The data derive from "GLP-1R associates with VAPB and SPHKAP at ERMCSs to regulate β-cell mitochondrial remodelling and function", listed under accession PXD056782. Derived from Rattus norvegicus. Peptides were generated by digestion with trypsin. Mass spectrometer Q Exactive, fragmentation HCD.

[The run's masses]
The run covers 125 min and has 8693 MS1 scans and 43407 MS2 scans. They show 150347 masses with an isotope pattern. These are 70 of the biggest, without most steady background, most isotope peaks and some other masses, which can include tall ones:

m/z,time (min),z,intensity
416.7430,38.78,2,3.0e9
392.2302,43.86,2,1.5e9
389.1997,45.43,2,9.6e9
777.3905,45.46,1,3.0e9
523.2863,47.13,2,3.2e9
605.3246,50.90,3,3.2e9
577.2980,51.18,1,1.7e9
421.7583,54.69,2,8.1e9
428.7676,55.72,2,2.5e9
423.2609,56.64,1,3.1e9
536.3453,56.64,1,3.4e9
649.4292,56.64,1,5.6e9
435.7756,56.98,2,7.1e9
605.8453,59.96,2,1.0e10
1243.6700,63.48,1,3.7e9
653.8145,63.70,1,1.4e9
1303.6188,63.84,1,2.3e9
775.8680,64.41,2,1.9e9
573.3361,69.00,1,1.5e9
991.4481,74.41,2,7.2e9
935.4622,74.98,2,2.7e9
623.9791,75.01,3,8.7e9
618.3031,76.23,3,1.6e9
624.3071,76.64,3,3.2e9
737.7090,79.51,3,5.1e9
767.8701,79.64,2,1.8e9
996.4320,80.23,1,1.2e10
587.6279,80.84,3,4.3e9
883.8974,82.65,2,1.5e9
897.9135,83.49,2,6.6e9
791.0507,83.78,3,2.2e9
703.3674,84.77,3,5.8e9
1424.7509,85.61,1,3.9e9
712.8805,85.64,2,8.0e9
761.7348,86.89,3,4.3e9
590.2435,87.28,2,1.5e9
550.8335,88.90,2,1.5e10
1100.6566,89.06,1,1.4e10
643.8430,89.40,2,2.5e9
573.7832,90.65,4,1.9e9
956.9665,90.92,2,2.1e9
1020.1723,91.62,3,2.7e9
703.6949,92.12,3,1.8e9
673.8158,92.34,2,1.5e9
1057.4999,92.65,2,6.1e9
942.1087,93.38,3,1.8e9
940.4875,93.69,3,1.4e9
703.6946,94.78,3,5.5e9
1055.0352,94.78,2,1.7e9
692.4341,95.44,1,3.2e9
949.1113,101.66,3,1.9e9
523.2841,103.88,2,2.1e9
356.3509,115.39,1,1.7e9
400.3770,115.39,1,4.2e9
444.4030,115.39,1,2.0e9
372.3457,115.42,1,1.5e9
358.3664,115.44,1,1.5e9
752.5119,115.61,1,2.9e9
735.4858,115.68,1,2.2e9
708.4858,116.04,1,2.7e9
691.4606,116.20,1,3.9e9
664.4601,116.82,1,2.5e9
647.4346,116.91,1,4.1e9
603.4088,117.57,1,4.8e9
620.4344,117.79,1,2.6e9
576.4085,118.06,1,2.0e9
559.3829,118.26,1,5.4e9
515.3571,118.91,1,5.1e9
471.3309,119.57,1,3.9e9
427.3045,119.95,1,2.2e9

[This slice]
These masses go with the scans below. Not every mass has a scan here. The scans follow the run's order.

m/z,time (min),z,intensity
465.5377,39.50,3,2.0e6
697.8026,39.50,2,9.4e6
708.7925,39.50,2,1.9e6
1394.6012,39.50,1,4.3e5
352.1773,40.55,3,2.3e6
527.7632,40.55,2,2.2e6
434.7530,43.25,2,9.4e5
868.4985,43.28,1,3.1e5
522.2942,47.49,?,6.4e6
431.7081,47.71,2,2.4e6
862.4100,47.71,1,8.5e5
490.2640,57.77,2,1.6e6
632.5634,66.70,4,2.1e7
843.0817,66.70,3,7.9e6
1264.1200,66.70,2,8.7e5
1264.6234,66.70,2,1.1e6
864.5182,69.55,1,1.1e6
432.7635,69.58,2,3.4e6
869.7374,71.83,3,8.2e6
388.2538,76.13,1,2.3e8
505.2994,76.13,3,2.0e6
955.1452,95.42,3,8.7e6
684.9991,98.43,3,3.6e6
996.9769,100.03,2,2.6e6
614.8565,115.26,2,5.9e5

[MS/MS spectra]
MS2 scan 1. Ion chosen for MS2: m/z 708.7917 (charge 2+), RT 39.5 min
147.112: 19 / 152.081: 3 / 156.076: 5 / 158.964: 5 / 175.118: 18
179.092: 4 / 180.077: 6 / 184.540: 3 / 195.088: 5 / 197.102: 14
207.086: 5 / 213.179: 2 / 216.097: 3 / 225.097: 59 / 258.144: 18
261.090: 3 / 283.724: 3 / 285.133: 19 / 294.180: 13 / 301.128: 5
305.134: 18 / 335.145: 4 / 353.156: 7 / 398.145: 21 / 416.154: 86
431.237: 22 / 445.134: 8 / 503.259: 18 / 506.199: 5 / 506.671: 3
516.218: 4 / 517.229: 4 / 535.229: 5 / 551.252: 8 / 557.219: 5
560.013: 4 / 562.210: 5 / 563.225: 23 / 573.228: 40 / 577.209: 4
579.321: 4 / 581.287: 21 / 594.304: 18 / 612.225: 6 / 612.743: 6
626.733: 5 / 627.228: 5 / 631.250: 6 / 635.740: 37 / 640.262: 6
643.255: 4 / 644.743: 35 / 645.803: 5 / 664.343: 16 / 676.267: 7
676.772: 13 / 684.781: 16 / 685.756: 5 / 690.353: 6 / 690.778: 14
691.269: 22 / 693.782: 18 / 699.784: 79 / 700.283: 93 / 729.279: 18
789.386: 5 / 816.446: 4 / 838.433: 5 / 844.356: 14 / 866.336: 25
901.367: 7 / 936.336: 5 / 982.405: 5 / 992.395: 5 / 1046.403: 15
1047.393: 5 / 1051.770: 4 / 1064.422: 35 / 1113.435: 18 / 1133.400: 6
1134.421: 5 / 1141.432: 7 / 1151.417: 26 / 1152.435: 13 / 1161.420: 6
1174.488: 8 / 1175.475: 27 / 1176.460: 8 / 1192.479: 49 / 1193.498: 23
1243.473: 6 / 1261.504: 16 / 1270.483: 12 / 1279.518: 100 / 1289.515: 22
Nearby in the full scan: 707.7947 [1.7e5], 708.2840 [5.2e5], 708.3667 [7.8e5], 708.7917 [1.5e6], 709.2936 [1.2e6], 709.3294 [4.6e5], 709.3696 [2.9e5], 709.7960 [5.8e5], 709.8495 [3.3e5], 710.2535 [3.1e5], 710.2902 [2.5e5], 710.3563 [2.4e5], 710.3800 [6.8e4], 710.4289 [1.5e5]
Annotation:
| m/z | ion |
|---|---|
| 147.112 | y1 +K |
| 573.228 | y5 |
| 1064.422 | y9 |
| 1192.479 | y10 +Q |
| 1279.518 | y11 +S |
| 640.262 | y11 2+ |
| 225.097 | b2 +HS |
| 353.156 | b3 +Q |
| 516.218 | b4 +Y |
| 844.356 | b7 +NVD |
| 635.740 | b11 2+ |
| 1047.393 | y9-NH3 |
| 1261.504 | y11-H2O |
| 207.086 | b2-H2O |
| 335.145 | b3-H2O |
| 626.733 | b11-H2O 2+ |
| 627.228 | b11-NH3 2+ |
| 197.102 | a2 |
| 699.784 | precursor-H2O 2+ |
| 700.283 | precursor-NH3 2+ |
| 216.097 | SQ internal |
Likeliest peptide: HSQYNVDGSMEK, carrying a sodium ion in place of a proton (+21.982 Da) at an undetermined site
ID confidence: 90%

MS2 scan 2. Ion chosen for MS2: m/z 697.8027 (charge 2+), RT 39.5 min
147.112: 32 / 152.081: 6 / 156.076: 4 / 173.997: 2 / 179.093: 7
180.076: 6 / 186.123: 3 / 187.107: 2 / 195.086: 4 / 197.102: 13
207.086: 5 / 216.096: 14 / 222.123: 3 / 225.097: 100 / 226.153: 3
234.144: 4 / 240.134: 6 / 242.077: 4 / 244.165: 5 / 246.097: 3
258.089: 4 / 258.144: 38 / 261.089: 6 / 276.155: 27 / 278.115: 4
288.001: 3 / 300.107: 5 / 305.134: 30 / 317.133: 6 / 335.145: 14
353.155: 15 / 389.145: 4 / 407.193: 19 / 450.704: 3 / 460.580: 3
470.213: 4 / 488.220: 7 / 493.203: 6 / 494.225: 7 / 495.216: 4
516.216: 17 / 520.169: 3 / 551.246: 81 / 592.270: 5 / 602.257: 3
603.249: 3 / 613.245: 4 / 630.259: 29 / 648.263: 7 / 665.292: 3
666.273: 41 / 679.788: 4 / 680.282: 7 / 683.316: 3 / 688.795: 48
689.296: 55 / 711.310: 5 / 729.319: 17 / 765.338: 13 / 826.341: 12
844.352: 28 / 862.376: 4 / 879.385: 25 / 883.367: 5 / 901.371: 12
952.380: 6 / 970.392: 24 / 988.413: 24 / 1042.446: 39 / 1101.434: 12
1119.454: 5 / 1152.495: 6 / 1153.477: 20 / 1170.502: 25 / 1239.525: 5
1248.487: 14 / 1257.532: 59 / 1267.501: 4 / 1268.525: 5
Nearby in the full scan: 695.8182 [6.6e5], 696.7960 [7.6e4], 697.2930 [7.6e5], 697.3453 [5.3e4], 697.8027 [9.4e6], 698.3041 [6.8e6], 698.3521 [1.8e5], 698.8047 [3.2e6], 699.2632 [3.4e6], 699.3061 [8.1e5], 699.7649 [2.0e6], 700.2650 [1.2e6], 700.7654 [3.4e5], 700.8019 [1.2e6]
Against scan 1, this peptide measures about 21.98 Da lighter. The peaks in common include scan 1's b2, b3, b4, b7 and y1. Moved by the same mass: scan 1's y5 to 551.246, y9 to 1042.446, y10 to 1170.502, y11 to 1257.532.
Annotation:
| m/z | ion |
|---|---|
| 147.112 | y1 +K |
| 276.155 | y2 +E |
| 407.193 | y3 +M |
| 494.225 | y4 +S |
| 551.246 | y5 +G |
| 666.273 | y6 +D |
| 765.338 | y7 +V |
| 879.385 | y8 +N |
| 1042.446 | y9 +Y |
| 1170.502 | y10 +Q |
| 1257.532 | y11 +S |
| 225.097 | b2 +HS |
| 353.155 | b3 +Q |
| 516.216 | b4 +Y |
| 630.259 | b5 +N |
| 844.352 | b7 +VD |
| 901.371 | b8 +G |
| 988.413 | b9 +S |
| 1119.454 | b10 +M |
| 1248.487 | b11 +E |
| 258.144 | y2-H2O |
| 648.263 | y6-H2O |
| 1152.495 | y10-H2O |
| 1153.477 | y10-NH3 |
| 1239.525 | y11-H2O |
| 207.086 | b2-H2O |
| 335.145 | b3-H2O |
| 711.310 | b6-H2O |
| 826.341 | b7-H2O |
| 883.367 | b8-H2O |
| 970.392 | b9-H2O |
| 1101.434 | b10-H2O |
| 197.102 | a2 |
| 488.220 | a4 |
| 688.795 | precursor-H2O 2+ |
| 216.096 | SQ internal |
| 261.089 | ME internal |
| 493.203 | SQYN internal |
| 689.296 | precursor-H2O 2+ isotope |
Likeliest peptide: HSQYNVDGSMEK
ID confidence: 99%

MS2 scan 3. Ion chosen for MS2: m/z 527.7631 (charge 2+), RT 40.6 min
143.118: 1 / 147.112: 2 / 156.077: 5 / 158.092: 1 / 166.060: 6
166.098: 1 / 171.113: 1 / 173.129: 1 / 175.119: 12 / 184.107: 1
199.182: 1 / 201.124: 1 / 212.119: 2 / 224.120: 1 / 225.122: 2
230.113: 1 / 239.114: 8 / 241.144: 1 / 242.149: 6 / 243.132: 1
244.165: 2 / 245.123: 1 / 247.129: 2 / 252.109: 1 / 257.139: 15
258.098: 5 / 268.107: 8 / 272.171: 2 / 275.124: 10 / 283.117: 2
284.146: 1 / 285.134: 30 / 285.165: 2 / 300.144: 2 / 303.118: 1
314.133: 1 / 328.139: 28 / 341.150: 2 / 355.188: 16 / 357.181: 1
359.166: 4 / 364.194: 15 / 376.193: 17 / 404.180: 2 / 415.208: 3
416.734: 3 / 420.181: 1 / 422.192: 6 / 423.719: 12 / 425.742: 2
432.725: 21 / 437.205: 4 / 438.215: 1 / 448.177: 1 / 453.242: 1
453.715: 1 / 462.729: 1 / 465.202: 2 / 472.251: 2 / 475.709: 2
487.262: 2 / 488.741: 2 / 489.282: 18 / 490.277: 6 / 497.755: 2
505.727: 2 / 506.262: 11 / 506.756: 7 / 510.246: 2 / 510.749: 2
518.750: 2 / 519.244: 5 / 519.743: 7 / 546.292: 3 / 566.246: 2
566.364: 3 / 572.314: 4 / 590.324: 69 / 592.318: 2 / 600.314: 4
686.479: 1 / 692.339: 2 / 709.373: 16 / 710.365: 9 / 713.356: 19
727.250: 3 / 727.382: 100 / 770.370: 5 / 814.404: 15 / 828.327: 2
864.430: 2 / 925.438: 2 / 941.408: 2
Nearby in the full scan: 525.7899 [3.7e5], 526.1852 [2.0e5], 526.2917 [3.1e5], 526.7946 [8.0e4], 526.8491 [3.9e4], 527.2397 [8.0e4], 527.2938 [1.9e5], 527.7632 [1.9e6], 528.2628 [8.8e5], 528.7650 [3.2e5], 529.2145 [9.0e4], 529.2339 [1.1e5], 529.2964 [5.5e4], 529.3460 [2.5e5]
Annotation:
| m/z | ion |
|---|---|
| 175.119 | y1 +R |
| 376.193 | y4 +GGS |
| 489.282 | y5 +I |
| 590.324 | y6 +T |
| 727.382 | y7 +H |
| 364.194 | y7 2+ |
| 432.725 | y8 2+ +H |
| 328.139 | b2 +[+43.0058]-FH |
| 465.202 | b3 +H |
| 566.246 | b4 +T |
| 158.092 | y1-NH3 |
| 245.123 | y2-NH3 |
| 359.166 | y4-NH3 |
| 472.251 | y5-NH3 |
| 572.314 | y6-H2O |
| 709.373 | y7-H2O |
| 710.365 | y7-NH3 |
| 355.188 | y7-H2O 2+ |
| 423.719 | y8-H2O 2+ |
| 300.144 | a2 |
| 437.205 | a3 |
| 518.750 | precursor-H2O 2+ |
| 519.244 | precursor-NH3 2+ |
| 143.118 | IG-CO internal |
| 171.113 | IG internal |
| 239.114 | HT internal |
| 247.129 | HH-CO internal |
| 275.124 | HH internal |
| 519.743 | precursor-NH3 2+ isotope |
Likeliest peptide: [+43.0058]-FHHTIGGSR
ID confidence: 90%

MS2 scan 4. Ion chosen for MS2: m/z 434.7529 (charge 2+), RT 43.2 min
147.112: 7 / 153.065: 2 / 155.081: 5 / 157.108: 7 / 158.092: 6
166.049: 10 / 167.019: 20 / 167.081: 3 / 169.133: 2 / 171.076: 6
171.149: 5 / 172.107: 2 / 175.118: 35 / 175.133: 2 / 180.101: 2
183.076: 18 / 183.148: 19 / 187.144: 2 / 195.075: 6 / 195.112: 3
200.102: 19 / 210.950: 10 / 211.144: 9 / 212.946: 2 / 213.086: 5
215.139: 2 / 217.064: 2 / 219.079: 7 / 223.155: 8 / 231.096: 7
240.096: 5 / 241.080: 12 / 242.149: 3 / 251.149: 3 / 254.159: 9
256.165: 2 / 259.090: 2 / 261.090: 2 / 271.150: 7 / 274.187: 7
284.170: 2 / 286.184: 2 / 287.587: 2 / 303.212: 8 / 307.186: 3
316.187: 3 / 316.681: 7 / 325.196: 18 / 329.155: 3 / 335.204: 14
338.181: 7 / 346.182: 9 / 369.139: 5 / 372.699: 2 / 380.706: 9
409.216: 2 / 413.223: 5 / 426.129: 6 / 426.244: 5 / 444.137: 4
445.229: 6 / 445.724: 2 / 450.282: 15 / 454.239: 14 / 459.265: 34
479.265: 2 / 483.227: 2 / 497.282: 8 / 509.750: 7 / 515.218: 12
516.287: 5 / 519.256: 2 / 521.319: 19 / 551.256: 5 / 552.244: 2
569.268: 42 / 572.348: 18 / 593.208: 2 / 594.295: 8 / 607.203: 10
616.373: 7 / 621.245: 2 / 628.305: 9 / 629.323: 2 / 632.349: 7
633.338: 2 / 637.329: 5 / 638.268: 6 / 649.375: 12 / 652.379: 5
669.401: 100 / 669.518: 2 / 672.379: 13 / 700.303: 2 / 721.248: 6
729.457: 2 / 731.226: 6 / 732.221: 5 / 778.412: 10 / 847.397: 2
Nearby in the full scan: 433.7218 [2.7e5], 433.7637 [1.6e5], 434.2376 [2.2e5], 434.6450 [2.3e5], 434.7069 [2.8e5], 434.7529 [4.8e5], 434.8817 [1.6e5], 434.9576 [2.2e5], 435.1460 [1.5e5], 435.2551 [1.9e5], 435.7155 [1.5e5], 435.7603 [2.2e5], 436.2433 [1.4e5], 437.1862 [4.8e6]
Annotation:
| m/z | ion |
|---|---|
| 175.118 | y1 +R |
| 346.182 | y3 +NG |
| 459.265 | y4 +L |
| 572.348 | y5 +I |
| 669.401 | y6 +P |
| 335.204 | y6 2+ |
| 200.102 | b2 +AQ |
| 157.108 | y1-H2O |
| 158.092 | y1-NH3 |
| 329.155 | y3-NH3 |
| 652.379 | y6-NH3 |
| 183.076 | b2-NH3 |
| 172.107 | a2 |
Likeliest peptide: AQPILNGR
ID confidence: 98%
Probable second peptide in the scan: RPAEDMEEEQAFKR, charge 4, m/z 434.71; its peaks: b2 254.159, y2 303.212, b3 325.196, y3 450.282, b4 454.239, y4 521.319, b5 569.268, y5 649.375, b6 700.303, y6 778.412

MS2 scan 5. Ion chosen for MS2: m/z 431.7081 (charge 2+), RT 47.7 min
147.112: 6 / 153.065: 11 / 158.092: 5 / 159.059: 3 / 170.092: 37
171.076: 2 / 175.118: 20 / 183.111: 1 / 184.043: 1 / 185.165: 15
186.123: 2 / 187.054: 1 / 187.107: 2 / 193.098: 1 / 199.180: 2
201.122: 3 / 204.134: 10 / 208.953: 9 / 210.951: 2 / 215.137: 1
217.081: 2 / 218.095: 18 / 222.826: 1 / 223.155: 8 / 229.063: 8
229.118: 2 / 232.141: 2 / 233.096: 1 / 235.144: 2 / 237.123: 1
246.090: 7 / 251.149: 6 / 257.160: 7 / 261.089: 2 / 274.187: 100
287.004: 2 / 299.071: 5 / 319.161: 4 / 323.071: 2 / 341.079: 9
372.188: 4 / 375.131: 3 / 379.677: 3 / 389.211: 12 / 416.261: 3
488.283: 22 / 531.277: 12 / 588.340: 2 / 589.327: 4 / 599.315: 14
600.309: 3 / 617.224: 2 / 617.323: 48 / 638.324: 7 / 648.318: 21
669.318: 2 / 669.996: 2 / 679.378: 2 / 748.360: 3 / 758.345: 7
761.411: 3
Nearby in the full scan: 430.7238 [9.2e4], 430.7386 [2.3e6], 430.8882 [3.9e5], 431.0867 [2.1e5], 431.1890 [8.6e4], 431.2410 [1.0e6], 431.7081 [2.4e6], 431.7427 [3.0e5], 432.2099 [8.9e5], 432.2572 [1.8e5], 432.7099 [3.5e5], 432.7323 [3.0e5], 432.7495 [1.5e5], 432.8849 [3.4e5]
Annotation:
| m/z | ion |
|---|---|
| 175.118 | y1 +R |
| 274.187 | y2 +V |
| 389.211 | y3 +D |
| 488.283 | y4 +V |
| 617.323 | y5 +E |
| 748.360 | y6 +M |
| 246.090 | b2 +NM |
| 375.131 | b3 +E |
| 158.092 | y1-NH3 |
| 257.160 | y2-NH3 |
| 372.188 | y3-NH3 |
| 599.315 | y5-H2O |
| 229.063 | b2-NH3 |
| 218.095 | a2 |
| 201.122 | EV-CO internal |
| 229.118 | EV internal |
| 233.096 | ME-CO internal |
| 261.089 | ME internal |
Likeliest peptide: NMEVDVR
ID confidence: 99%

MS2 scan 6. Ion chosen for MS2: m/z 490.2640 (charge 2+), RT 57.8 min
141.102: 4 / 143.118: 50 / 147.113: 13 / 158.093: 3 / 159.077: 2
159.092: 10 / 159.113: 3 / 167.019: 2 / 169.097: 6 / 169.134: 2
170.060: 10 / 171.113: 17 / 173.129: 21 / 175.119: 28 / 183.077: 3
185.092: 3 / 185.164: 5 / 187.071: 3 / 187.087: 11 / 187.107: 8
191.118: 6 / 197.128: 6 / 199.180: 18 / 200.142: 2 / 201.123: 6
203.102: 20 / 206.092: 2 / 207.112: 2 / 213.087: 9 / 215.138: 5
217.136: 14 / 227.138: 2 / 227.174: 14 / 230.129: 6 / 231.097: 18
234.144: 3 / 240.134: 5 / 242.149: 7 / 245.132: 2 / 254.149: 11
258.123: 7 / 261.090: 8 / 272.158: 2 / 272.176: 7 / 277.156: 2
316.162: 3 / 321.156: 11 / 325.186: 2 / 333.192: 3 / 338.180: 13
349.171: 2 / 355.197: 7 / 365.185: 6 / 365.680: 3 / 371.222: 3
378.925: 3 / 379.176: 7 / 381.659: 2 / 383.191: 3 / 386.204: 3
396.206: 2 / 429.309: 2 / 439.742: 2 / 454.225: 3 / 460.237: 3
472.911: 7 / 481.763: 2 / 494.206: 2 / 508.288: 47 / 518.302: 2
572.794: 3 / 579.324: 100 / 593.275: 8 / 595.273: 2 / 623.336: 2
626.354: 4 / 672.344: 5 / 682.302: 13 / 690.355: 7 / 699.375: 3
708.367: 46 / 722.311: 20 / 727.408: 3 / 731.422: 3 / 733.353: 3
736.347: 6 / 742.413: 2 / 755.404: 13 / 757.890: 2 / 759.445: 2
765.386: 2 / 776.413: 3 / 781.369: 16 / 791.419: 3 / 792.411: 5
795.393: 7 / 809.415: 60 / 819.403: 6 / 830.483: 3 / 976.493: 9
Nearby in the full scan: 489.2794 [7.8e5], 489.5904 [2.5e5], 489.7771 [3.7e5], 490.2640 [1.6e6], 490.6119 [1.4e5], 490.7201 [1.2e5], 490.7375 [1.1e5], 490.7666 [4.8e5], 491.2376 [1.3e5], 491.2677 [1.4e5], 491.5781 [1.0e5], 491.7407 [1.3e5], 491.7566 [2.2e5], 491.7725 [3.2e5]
Annotation:
| m/z | ion |
|---|---|
| 175.119 | y1 +R |
| 338.180 | y2 +Y |
| 508.288 | y4 +GL |
| 579.324 | y5 +A |
| 708.367 | y6 +E |
| 809.415 | y7 +T |
| 171.113 | b2 +GL |
| 272.158 | b3 +T |
| 158.093 | y1-NH3 |
| 321.156 | y2-NH3 |
| 690.355 | y6-H2O |
| 396.206 | y7-H2O 2+ |
| 254.149 | b3-H2O |
| 383.191 | b4-H2O |
| 454.225 | b5-H2O |
| 143.118 | a2 |
| 197.128 | LT-H2O internal |
| 203.102 | TE-CO internal |
| 213.087 | TE-H2O internal |
| 215.138 | LT internal |
| 231.097 | TE internal |
| 242.149 | AGL internal |
| 277.156 | LY internal |
Likeliest peptide: GLTEAGLYR
ID confidence: 99%

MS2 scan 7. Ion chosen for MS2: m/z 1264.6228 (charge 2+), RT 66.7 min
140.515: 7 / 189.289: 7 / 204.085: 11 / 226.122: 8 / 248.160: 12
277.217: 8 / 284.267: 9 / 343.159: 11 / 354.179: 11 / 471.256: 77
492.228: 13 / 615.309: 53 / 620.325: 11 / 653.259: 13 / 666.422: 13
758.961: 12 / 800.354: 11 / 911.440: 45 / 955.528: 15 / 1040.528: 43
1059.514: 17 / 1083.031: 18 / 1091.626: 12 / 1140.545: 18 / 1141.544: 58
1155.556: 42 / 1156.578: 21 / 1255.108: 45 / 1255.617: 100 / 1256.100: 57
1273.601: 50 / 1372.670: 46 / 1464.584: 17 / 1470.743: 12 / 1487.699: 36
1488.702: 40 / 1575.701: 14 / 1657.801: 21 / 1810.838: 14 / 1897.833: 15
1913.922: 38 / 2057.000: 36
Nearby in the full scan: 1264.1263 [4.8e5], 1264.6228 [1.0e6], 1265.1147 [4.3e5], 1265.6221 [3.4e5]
Annotation:
| m/z | ion |
|---|---|
| 248.160 | y2 +TK |
| 492.228 | y4 +ED |
| 620.325 | y5 +K |
| 911.440 | y8 +GSF |
| 1273.601 | y11 +SQF |
| 1372.670 | y12 +V |
| 1487.699 | y13 +D |
| 2057.000 | y19 |
| 471.256 | b5 |
| 615.309 | b7 +GS |
| 1040.528 | b11 |
| 1155.556 | b12 +D |
| 1083.031 | b21 2+ |
| 1140.545 | b22 2+ +D |
| 1255.108 | precursor-H2O 2+ |
| 1255.617 | precursor-NH3 2+ |
| 343.159 | QVD internal |
| 1488.702 | y13 isotope |
Likeliest peptide: KLGGDGSPTQVDVSQFGSFKEDTK picked at isotope +1
ID confidence: 90%

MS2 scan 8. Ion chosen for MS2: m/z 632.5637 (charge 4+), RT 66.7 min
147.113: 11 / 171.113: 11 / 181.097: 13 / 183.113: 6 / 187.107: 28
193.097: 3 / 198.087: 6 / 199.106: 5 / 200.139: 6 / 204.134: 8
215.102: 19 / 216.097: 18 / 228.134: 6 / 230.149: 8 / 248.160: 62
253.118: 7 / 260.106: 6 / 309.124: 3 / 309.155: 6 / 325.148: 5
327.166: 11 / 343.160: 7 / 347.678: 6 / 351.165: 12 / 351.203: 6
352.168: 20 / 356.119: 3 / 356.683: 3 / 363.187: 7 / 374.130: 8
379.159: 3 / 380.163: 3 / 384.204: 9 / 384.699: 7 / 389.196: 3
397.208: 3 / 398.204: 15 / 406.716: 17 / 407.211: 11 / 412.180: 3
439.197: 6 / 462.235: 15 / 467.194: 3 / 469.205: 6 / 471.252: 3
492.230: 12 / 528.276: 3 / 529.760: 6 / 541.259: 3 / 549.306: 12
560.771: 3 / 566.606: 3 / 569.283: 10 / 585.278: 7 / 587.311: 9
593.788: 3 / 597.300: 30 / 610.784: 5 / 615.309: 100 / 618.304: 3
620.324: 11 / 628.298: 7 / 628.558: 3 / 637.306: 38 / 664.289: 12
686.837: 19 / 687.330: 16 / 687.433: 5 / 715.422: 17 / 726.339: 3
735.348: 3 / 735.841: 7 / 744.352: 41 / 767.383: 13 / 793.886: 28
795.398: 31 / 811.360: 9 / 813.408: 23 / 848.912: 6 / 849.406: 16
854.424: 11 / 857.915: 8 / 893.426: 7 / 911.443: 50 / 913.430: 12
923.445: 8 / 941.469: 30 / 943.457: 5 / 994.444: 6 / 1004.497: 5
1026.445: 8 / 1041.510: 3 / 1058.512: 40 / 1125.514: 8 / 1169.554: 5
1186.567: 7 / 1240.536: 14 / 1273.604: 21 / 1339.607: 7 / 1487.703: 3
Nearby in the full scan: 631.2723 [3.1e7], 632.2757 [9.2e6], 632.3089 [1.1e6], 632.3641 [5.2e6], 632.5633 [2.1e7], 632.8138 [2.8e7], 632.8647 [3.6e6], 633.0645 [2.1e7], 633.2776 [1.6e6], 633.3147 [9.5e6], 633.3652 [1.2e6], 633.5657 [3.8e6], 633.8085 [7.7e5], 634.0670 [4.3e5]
Annotation:
| m/z | ion |
|---|---|
| 147.113 | y1 +K |
| 248.160 | y2 +T |
| 363.187 | y3 +D |
| 492.230 | y4 +E |
| 620.324 | y5 +K |
| 854.424 | y7 +SF |
| 911.443 | y8 +G |
| 1058.512 | y9 +F |
| 529.760 | y9 2+ |
| 1186.567 | y10 +Q |
| 593.788 | y10 2+ |
| 1273.604 | y11 +S |
| 637.306 | y11 2+ |
| 686.837 | y12 2+ +V |
| 1487.703 | y13 +D |
| 744.352 | y13 2+ |
| 793.886 | y14 2+ +V |
| 857.915 | y15 2+ +Q |
| 471.252 | b5 |
| 528.276 | b6 +G |
| 615.309 | b7 +S |
| 356.683 | b8 2+ +P |
| 813.408 | b9 +T |
| 407.211 | b9 2+ |
| 941.469 | b10 +Q |
| 230.149 | y2-H2O |
| 893.426 | y8-H2O |
| 1169.554 | y10-NH3 |
| 585.278 | y10-NH3 2+ |
| 735.348 | y13-H2O 2+ |
| 735.841 | y13-NH3 2+ |
| 848.912 | y15-H2O 2+ |
| 849.406 | y15-NH3 2+ |
| 597.300 | b7-H2O |
| 347.678 | b8-H2O 2+ |
| 795.398 | b9-H2O |
| 398.204 | b9-H2O 2+ |
| 462.235 | b10-H2O 2+ |
| 569.283 | b12-H2O 2+ |
| 587.311 | a7 |
| 171.113 | LG internal |
| 181.097 | PT-H2O internal |
| 187.107 | VS internal |
| 198.087 | SQ-H2O internal |
| 199.106 | PT internal |
| 200.139 | QV-CO internal |
| 215.102 | VD internal |
| 216.097 | SQ internal |
| 228.134 | QV internal |
| 309.155 | PTQ-H2O internal |
| 327.166 | PTQ internal |
| 343.160 | QVD internal |
| 439.197 | FGSF internal |
| 541.259 | PTQVD internal |
Likeliest peptide: KLGGDGSPTQVDVSQFGSFKEDTK
ID confidence: 99%

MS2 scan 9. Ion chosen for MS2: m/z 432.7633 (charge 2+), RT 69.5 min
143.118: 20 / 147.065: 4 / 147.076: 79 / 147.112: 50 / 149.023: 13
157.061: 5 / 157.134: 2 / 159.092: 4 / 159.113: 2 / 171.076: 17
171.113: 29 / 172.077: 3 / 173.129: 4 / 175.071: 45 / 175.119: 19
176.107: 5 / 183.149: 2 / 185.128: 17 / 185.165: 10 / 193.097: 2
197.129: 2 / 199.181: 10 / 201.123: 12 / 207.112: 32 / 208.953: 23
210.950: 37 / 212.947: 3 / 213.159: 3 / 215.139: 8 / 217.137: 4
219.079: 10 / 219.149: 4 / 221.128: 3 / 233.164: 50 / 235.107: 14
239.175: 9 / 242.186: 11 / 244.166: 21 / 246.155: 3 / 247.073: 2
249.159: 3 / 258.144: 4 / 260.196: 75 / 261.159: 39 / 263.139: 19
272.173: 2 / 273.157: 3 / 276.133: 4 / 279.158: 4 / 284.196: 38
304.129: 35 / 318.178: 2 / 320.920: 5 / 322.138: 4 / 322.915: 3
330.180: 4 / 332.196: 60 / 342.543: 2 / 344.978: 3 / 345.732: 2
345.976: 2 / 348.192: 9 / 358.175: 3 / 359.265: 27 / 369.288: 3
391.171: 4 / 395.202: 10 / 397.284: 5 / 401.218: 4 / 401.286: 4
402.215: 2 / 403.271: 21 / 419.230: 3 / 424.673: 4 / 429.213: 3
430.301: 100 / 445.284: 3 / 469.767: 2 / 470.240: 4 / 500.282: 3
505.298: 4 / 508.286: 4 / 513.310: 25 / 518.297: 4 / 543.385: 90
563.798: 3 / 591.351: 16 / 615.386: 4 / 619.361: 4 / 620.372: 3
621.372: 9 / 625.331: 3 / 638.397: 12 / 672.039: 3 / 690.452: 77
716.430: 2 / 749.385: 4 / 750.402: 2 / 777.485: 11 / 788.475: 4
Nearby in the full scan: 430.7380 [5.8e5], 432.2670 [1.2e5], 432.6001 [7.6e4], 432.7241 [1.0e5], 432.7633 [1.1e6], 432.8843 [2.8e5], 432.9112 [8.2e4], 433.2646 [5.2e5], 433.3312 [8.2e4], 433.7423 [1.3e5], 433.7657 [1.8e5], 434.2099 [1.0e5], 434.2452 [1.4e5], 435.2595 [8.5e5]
Annotation:
| m/z | ion |
|---|---|
| 147.112 | y1 +K |
| 260.196 | y2 +I |
| 359.265 | y3 +V |
| 430.301 | y4 +A |
| 543.385 | y5 +I |
| 690.452 | y6 +F |
| 345.732 | y6 2+ |
| 777.485 | y7 +S |
| 175.071 | b2 +SS |
| 322.138 | b3 +F |
| 242.186 | y2-H2O |
| 157.061 | b2-H2O |
| 304.129 | b3-H2O |
| 147.076 | a2 |
| 143.118 | AV-CO internal |
| 157.134 | IA-CO internal |
| 171.113 | AV internal |
| 185.128 | IA internal |
| 185.165 | VI-CO internal |
| 207.112 | SF-CO internal |
| 213.159 | VI internal |
| 233.164 | FI-CO internal |
| 235.107 | SF internal |
| 261.159 | FI internal |
| 284.196 | IAV internal |
| 330.180 | SFI-H2O internal |
| 332.196 | FIA internal |
| 348.192 | SFI internal |
| 419.230 | SFIA internal |
Likeliest peptide: SSFIAVIK
ID confidence: 99%

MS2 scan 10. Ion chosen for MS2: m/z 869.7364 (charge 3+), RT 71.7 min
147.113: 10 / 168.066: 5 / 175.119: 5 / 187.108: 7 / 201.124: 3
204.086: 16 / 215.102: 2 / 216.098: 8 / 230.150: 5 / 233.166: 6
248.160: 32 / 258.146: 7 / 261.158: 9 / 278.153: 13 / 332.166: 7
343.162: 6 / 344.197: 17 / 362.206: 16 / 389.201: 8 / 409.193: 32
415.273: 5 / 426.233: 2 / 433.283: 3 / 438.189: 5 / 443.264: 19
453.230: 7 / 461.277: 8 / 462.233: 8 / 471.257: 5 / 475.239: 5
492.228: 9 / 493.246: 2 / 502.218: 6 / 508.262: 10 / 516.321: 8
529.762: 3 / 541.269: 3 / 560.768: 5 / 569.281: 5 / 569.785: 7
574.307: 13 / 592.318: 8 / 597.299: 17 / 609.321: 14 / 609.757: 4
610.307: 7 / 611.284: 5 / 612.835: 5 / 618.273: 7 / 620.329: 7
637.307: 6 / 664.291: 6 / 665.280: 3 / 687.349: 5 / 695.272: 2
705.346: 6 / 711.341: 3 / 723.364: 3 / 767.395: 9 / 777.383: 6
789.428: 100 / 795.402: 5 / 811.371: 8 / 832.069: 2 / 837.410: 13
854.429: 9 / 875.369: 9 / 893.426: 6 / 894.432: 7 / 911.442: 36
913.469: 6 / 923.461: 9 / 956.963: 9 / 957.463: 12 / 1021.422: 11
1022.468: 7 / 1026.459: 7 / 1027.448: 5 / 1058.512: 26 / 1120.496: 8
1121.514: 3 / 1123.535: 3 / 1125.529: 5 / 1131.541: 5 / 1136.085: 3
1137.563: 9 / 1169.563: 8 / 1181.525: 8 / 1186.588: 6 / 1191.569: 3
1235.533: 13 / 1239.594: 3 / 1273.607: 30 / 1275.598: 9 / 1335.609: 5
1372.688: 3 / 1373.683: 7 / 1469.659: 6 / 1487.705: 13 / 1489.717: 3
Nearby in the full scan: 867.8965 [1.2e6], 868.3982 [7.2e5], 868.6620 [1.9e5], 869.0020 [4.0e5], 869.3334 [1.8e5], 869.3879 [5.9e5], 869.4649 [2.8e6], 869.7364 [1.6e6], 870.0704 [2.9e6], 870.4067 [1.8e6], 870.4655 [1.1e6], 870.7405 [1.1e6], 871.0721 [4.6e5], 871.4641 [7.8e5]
Relative to scan 8, the neutral mass is about 79.96 Da heavier. The peaks in common include scan 8's y7, y8, y9, y9 2+, y10, y11, y11 2+ and y13. Moved by the same mass: scan 8's b7 to 695.272, b10 to 1021.422.
Annotation:
| m/z | ion |
|---|---|
| 147.113 | y1 +K |
| 248.160 | y2 +T |
| 492.228 | y4 +ED |
| 620.329 | y5 +K |
| 767.395 | y6 +F |
| 854.429 | y7 +S |
| 911.442 | y8 +G |
| 1058.512 | y9 +F |
| 529.762 | y9 2+ |
| 1186.588 | y10 +Q |
| 1273.607 | y11 +S |
| 637.307 | y11 2+ |
| 1372.688 | y12 +V |
| 1487.705 | y13 +D |
| 956.963 | y17 2+ |
| 471.257 | b5 |
| 695.272 | b7 +GS[+79.9663] |
| 1021.422 | b10 +PTQ |
| 1120.496 | b11 +V |
| 1235.533 | b12 +D |
| 618.273 | b12 2+ |
| 230.150 | y2-H2O |
| 837.410 | y7-NH3 |
| 893.426 | y8-H2O |
| 894.432 | y8-NH3 |
| 1169.563 | y10-NH3 |
| 597.299 | b7-H3PO4 |
| 795.402 | b9-H3PO4 |
| 875.369 | b9-H2O |
| 438.189 | b9-H2O 2+ |
| 923.461 | b10-H3PO4 |
| 462.233 | b10-H3PO4 2+ |
| 502.218 | b10-H2O 2+ |
| 1137.563 | b12-H3PO4 |
| 569.281 | b12-H3PO4 2+ |
| 609.757 | b12-NH3 2+ |
| 1131.541 | b22-H3PO4 2+ |
| 443.264 | a5 |
| 187.108 | VS internal |
| 215.102 | VD internal |
| 216.098 | SQ internal |
| 258.146 | KE internal |
| 343.162 | QVD internal |
| 426.233 | PTQV internal |
| 569.785 | b12-H3PO4 2+ isotope |
| 957.463 | y17 2+ isotope |
Likeliest peptide: KLGGDGS[+79.9663]PTQVDVSQFGSFKEDTK
ID confidence: 95%

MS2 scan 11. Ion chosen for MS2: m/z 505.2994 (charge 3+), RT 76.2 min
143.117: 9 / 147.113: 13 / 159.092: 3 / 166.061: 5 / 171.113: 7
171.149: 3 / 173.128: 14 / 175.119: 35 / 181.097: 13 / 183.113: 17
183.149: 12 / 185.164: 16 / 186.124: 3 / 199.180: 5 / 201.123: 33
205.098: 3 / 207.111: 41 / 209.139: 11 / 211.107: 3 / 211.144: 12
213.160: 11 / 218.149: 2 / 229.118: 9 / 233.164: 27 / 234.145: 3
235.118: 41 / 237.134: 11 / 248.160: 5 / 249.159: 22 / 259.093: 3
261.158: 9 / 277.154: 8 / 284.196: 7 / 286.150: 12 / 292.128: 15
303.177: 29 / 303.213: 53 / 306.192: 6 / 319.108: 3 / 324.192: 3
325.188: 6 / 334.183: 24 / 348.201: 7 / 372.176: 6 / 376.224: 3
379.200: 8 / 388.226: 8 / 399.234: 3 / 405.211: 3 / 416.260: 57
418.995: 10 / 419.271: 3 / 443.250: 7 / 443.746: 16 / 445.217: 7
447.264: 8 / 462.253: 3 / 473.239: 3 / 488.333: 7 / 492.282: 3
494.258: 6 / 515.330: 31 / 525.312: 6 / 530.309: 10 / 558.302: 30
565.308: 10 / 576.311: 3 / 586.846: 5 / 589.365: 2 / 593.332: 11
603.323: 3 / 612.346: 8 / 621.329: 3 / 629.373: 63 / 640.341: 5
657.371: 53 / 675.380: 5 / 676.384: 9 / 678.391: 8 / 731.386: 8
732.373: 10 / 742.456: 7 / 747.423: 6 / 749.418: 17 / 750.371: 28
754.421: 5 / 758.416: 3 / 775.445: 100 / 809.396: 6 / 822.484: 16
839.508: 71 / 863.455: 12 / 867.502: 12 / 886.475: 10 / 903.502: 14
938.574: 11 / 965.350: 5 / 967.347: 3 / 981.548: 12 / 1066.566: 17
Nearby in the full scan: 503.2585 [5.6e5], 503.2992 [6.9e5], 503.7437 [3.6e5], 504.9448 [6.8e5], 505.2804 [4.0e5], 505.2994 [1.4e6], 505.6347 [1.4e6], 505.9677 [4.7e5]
Annotation:
| m/z | ion |
|---|---|
| 175.119 | y1 +R |
| 303.177 | y2 +Q |
| 416.260 | y3 +I |
| 515.330 | y4 +V |
| 629.373 | y5 +N |
| 742.456 | y6 +L |
| 839.508 | y7 +P |
| 938.574 | y8 +V |
| 586.846 | y10 2+ +PH |
| 229.118 | b2 +EV |
| 576.311 | b5 +LPH |
| 675.380 | b6 +V |
| 286.150 | y2-NH3 |
| 399.234 | y3-NH3 |
| 612.346 | y5-NH3 |
| 822.484 | y7-NH3 |
| 211.107 | b2-H2O |
| 324.192 | b3-H2O |
| 558.302 | b5-H2O |
| 657.371 | b6-H2O |
| 754.421 | b7-H2O |
| 867.502 | b8-H2O |
| 981.548 | b9-H2O |
| 201.123 | a2 |
| 325.188 | PLN internal |
| 348.201 | LPH internal |
Likeliest peptide: EVLPHVPLNVIQR
ID confidence: 99%

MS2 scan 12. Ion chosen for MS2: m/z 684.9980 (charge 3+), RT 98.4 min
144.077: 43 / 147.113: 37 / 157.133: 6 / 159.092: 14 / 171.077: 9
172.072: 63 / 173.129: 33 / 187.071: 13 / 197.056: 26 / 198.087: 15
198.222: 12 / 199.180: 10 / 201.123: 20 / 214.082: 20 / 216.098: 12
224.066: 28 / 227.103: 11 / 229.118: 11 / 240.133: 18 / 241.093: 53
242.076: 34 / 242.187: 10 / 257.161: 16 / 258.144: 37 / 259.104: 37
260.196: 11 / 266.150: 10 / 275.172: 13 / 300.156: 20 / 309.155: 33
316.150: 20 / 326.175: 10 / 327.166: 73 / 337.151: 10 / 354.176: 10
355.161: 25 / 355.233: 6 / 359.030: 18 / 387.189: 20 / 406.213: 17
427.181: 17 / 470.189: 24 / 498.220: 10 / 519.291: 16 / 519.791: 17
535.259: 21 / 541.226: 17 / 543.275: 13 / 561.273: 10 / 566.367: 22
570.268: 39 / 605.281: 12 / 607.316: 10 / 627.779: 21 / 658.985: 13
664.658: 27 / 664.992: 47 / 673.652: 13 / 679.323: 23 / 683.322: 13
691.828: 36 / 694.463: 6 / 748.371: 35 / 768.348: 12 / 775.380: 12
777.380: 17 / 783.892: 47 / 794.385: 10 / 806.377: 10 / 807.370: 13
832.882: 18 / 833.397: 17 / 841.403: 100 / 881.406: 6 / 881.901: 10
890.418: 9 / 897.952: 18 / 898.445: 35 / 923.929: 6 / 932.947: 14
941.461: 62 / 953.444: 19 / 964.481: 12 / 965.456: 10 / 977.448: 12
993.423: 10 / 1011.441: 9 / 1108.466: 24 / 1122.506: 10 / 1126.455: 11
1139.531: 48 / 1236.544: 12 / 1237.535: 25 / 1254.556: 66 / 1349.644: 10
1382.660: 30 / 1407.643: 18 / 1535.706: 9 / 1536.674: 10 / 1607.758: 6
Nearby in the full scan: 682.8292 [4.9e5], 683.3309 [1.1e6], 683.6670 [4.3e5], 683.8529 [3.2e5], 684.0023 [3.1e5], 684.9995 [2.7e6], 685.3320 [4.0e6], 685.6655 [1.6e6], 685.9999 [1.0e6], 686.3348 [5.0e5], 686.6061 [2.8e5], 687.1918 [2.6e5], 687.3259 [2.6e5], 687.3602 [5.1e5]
Annotation:
| m/z | ion |
|---|---|
| 147.113 | y1 +K |
| 275.172 | y2 +Q |
| 406.213 | y3 +M |
| 535.259 | y4 +E |
| 806.377 | y6 +RD |
| 953.444 | y7 +F |
| 1139.531 | y8 +W |
| 570.268 | y8 2+ |
| 1254.556 | y9 +D |
| 627.779 | y9 2+ |
| 1382.660 | y10 +K |
| 691.828 | y10 2+ |
| 748.371 | y11 2+ +L |
| 783.892 | y12 2+ +A |
| 841.403 | y13 2+ +D |
| 561.273 | y13 3+ |
| 897.952 | y14 2+ +I |
| 941.461 | y15 2+ +S |
| 172.072 | b1 +[+43.0058]-Q |
| 259.104 | b2 +S |
| 257.161 | y2-H2O |
| 258.144 | y2-NH3 |
| 1122.506 | y8-NH3 |
| 1236.544 | y9-H2O |
| 1237.535 | y9-NH3 |
| 683.322 | y10-NH3 2+ |
| 775.380 | y12-NH3 2+ |
| 832.882 | y13-NH3 2+ |
| 932.947 | y15-NH3 2+ |
| 241.093 | b2-H2O |
| 242.076 | b2-NH3 |
| 354.176 | b3-H2O |
| 355.161 | b3-NH3 |
| 470.189 | b4-NH3 |
| 541.226 | b5-NH3 |
| 881.406 | b14-NH3 2+ |
| 144.077 | a1 |
| 679.323 | precursor-NH3 3+ |
| 173.129 | SI-CO internal |
| 187.071 | DA internal |
| 201.123 | SI internal |
| 229.118 | ID internal |
| 242.187 | LK internal |
| 300.156 | IDA internal |
| 316.150 | SID internal |
| 387.189 | SIDA internal |
| 605.281 | DWFR internal |
| 159.092 | imm(W) |
| 881.901 | b14-NH3 2+ isotope |
Likeliest peptide: [+43.0058]-QSIDALKDWFRDEMQK
ID confidence: 80%

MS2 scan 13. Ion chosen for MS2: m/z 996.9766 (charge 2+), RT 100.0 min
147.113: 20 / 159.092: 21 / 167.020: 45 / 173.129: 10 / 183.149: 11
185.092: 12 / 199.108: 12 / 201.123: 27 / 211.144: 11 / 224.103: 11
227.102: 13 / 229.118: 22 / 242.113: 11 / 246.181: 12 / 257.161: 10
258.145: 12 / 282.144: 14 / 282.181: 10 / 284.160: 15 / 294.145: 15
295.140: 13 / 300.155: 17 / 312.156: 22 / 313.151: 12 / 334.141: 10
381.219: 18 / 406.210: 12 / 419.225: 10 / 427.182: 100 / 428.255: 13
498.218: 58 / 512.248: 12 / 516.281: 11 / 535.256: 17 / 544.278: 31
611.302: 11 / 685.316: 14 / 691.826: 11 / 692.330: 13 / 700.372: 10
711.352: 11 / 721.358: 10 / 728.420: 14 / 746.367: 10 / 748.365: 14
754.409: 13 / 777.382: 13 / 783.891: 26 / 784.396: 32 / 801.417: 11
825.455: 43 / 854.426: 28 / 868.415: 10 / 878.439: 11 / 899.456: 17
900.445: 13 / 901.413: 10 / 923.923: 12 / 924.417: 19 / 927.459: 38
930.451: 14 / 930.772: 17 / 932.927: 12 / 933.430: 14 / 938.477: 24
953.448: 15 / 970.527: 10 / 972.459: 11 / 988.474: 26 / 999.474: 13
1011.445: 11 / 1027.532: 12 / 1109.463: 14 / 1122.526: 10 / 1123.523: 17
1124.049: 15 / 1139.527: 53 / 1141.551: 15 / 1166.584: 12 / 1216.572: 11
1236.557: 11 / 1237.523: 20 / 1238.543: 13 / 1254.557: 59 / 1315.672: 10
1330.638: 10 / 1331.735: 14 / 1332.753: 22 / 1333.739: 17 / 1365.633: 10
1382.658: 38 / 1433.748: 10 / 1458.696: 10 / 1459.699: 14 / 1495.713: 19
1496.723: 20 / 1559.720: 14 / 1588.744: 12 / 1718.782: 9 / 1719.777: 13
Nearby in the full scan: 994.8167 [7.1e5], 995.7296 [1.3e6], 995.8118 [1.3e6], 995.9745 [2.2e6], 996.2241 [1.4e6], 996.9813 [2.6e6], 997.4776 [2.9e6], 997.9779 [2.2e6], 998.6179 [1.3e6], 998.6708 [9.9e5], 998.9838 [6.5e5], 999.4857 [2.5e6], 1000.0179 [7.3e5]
Annotation:
| m/z | ion |
|---|---|
| 147.113 | y1 +K |
| 406.210 | y3 +MQ |
| 535.256 | y4 +E |
| 953.448 | y7 +FRD |
| 1139.527 | y8 +W |
| 1254.557 | y9 +D |
| 1382.658 | y10 +K |
| 691.826 | y10 2+ |
| 748.365 | y11 2+ +L |
| 783.891 | y12 2+ +A |
| 312.156 | b3 +[-17.0265]-QSI |
| 427.182 | b4 +D |
| 498.218 | b5 +A |
| 611.302 | b6 +L |
| 854.426 | b8 +KD |
| 1458.696 | b12 |
| 1718.782 | b14 +EM |
| 923.923 | b15 2+ +Q |
| 257.161 | y2-H2O |
| 258.145 | y2-NH3 |
| 1236.557 | y9-H2O |
| 1237.523 | y9-NH3 |
| 1365.633 | y10-NH3 |
| 294.145 | b3-H2O |
| 512.248 | b9-NH3 2+ |
| 284.160 | a3 |
| 988.474 | precursor-NH3 2+ |
| 300.155 | IDA internal |
| 159.092 | imm(W) |
| 692.330 | y10 2+ isotope |
| 784.396 | y12 2+ isotope |
| 924.417 | b15 2+ isotope |
| 1459.699 | b12 isotope |
| 1719.777 | b14 isotope |
Likeliest peptide: [-17.0265]-QSIDALKDWFRDEMQK
ID confidence: 99%

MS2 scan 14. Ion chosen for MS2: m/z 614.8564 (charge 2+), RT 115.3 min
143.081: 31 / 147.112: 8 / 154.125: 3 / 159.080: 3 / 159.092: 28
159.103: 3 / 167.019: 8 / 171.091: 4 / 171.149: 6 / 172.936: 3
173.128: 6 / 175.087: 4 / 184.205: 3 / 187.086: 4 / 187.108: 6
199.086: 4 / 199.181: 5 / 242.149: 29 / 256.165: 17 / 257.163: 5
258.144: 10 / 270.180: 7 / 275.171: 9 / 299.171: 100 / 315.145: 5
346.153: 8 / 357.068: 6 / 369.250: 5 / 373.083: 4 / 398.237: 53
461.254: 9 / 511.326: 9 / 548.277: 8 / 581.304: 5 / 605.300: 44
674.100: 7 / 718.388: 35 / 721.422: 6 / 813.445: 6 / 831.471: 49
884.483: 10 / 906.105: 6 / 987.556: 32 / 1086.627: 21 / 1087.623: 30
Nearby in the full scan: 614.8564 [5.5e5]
Annotation:
| m/z | ion |
|---|---|
| 147.112 | y1 +K |
| 275.171 | y2 +Q |
| 461.254 | y3 +W |
| 548.277 | y4 +S |
| 605.300 | y5 +G |
| 718.388 | y6 +L |
| 831.471 | y7 +L |
| 987.556 | y9 +GV |
| 1086.627 | y10 +V |
| 143.081 | b1 +[+43.0058]-V |
| 242.149 | b2 +V |
| 299.171 | b3 +G |
| 398.237 | b4 +V |
| 511.326 | b5 +L |
| 258.144 | y2-NH3 |
| 256.165 | VGV internal |
| 270.180 | GVL internal |
| 315.145 | WQ internal |
| 369.250 | VGVL internal |
| 159.092 | imm(W) |
Likeliest peptide: [+43.0058]-VVGVLLGSWQK
ID confidence: 90%

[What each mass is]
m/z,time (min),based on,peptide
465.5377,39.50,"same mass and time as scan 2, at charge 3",HSQYNVDGSMEK
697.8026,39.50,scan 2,HSQYNVDGSMEK
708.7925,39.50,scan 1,HSQYNVDGSMEK with a sodium ion in place of a proton (+21.982 Da) (unlocalised)
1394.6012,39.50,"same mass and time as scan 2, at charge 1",HSQYNVDGSMEK
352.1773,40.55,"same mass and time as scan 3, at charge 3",[+43.0058]-FHHTIGGSR
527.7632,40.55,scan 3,[+43.0058]-FHHTIGGSR
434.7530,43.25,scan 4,AQPILNGR
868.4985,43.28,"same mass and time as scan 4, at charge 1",AQPILNGR
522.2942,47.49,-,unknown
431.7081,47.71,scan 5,NMEVDVR
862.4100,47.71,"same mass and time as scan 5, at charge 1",NMEVDVR
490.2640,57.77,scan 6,GLTEAGLYR
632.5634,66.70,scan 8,KLGGDGSPTQVDVSQFGSFKEDTK
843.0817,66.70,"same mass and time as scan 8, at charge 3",KLGGDGSPTQVDVSQFGSFKEDTK
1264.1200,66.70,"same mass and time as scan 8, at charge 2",KLGGDGSPTQVDVSQFGSFKEDTK
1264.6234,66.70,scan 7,KLGGDGSPTQVDVSQFGSFKEDTK picked at isotope +1
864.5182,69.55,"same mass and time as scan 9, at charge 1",SSFIAVIK
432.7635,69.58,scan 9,SSFIAVIK
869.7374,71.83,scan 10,KLGGDGS[+79.9663]PTQVDVSQFGSFKEDTK
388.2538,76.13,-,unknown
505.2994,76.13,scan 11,EVLPHVPLNVIQR
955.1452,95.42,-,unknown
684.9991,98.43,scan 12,[+43.0058]-QSIDALKDWFRDEMQK (uncertain)
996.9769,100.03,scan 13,[-17.0265]-QSIDALKDWFRDEMQK
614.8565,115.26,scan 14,[+43.0058]-VVGVLLGSWQK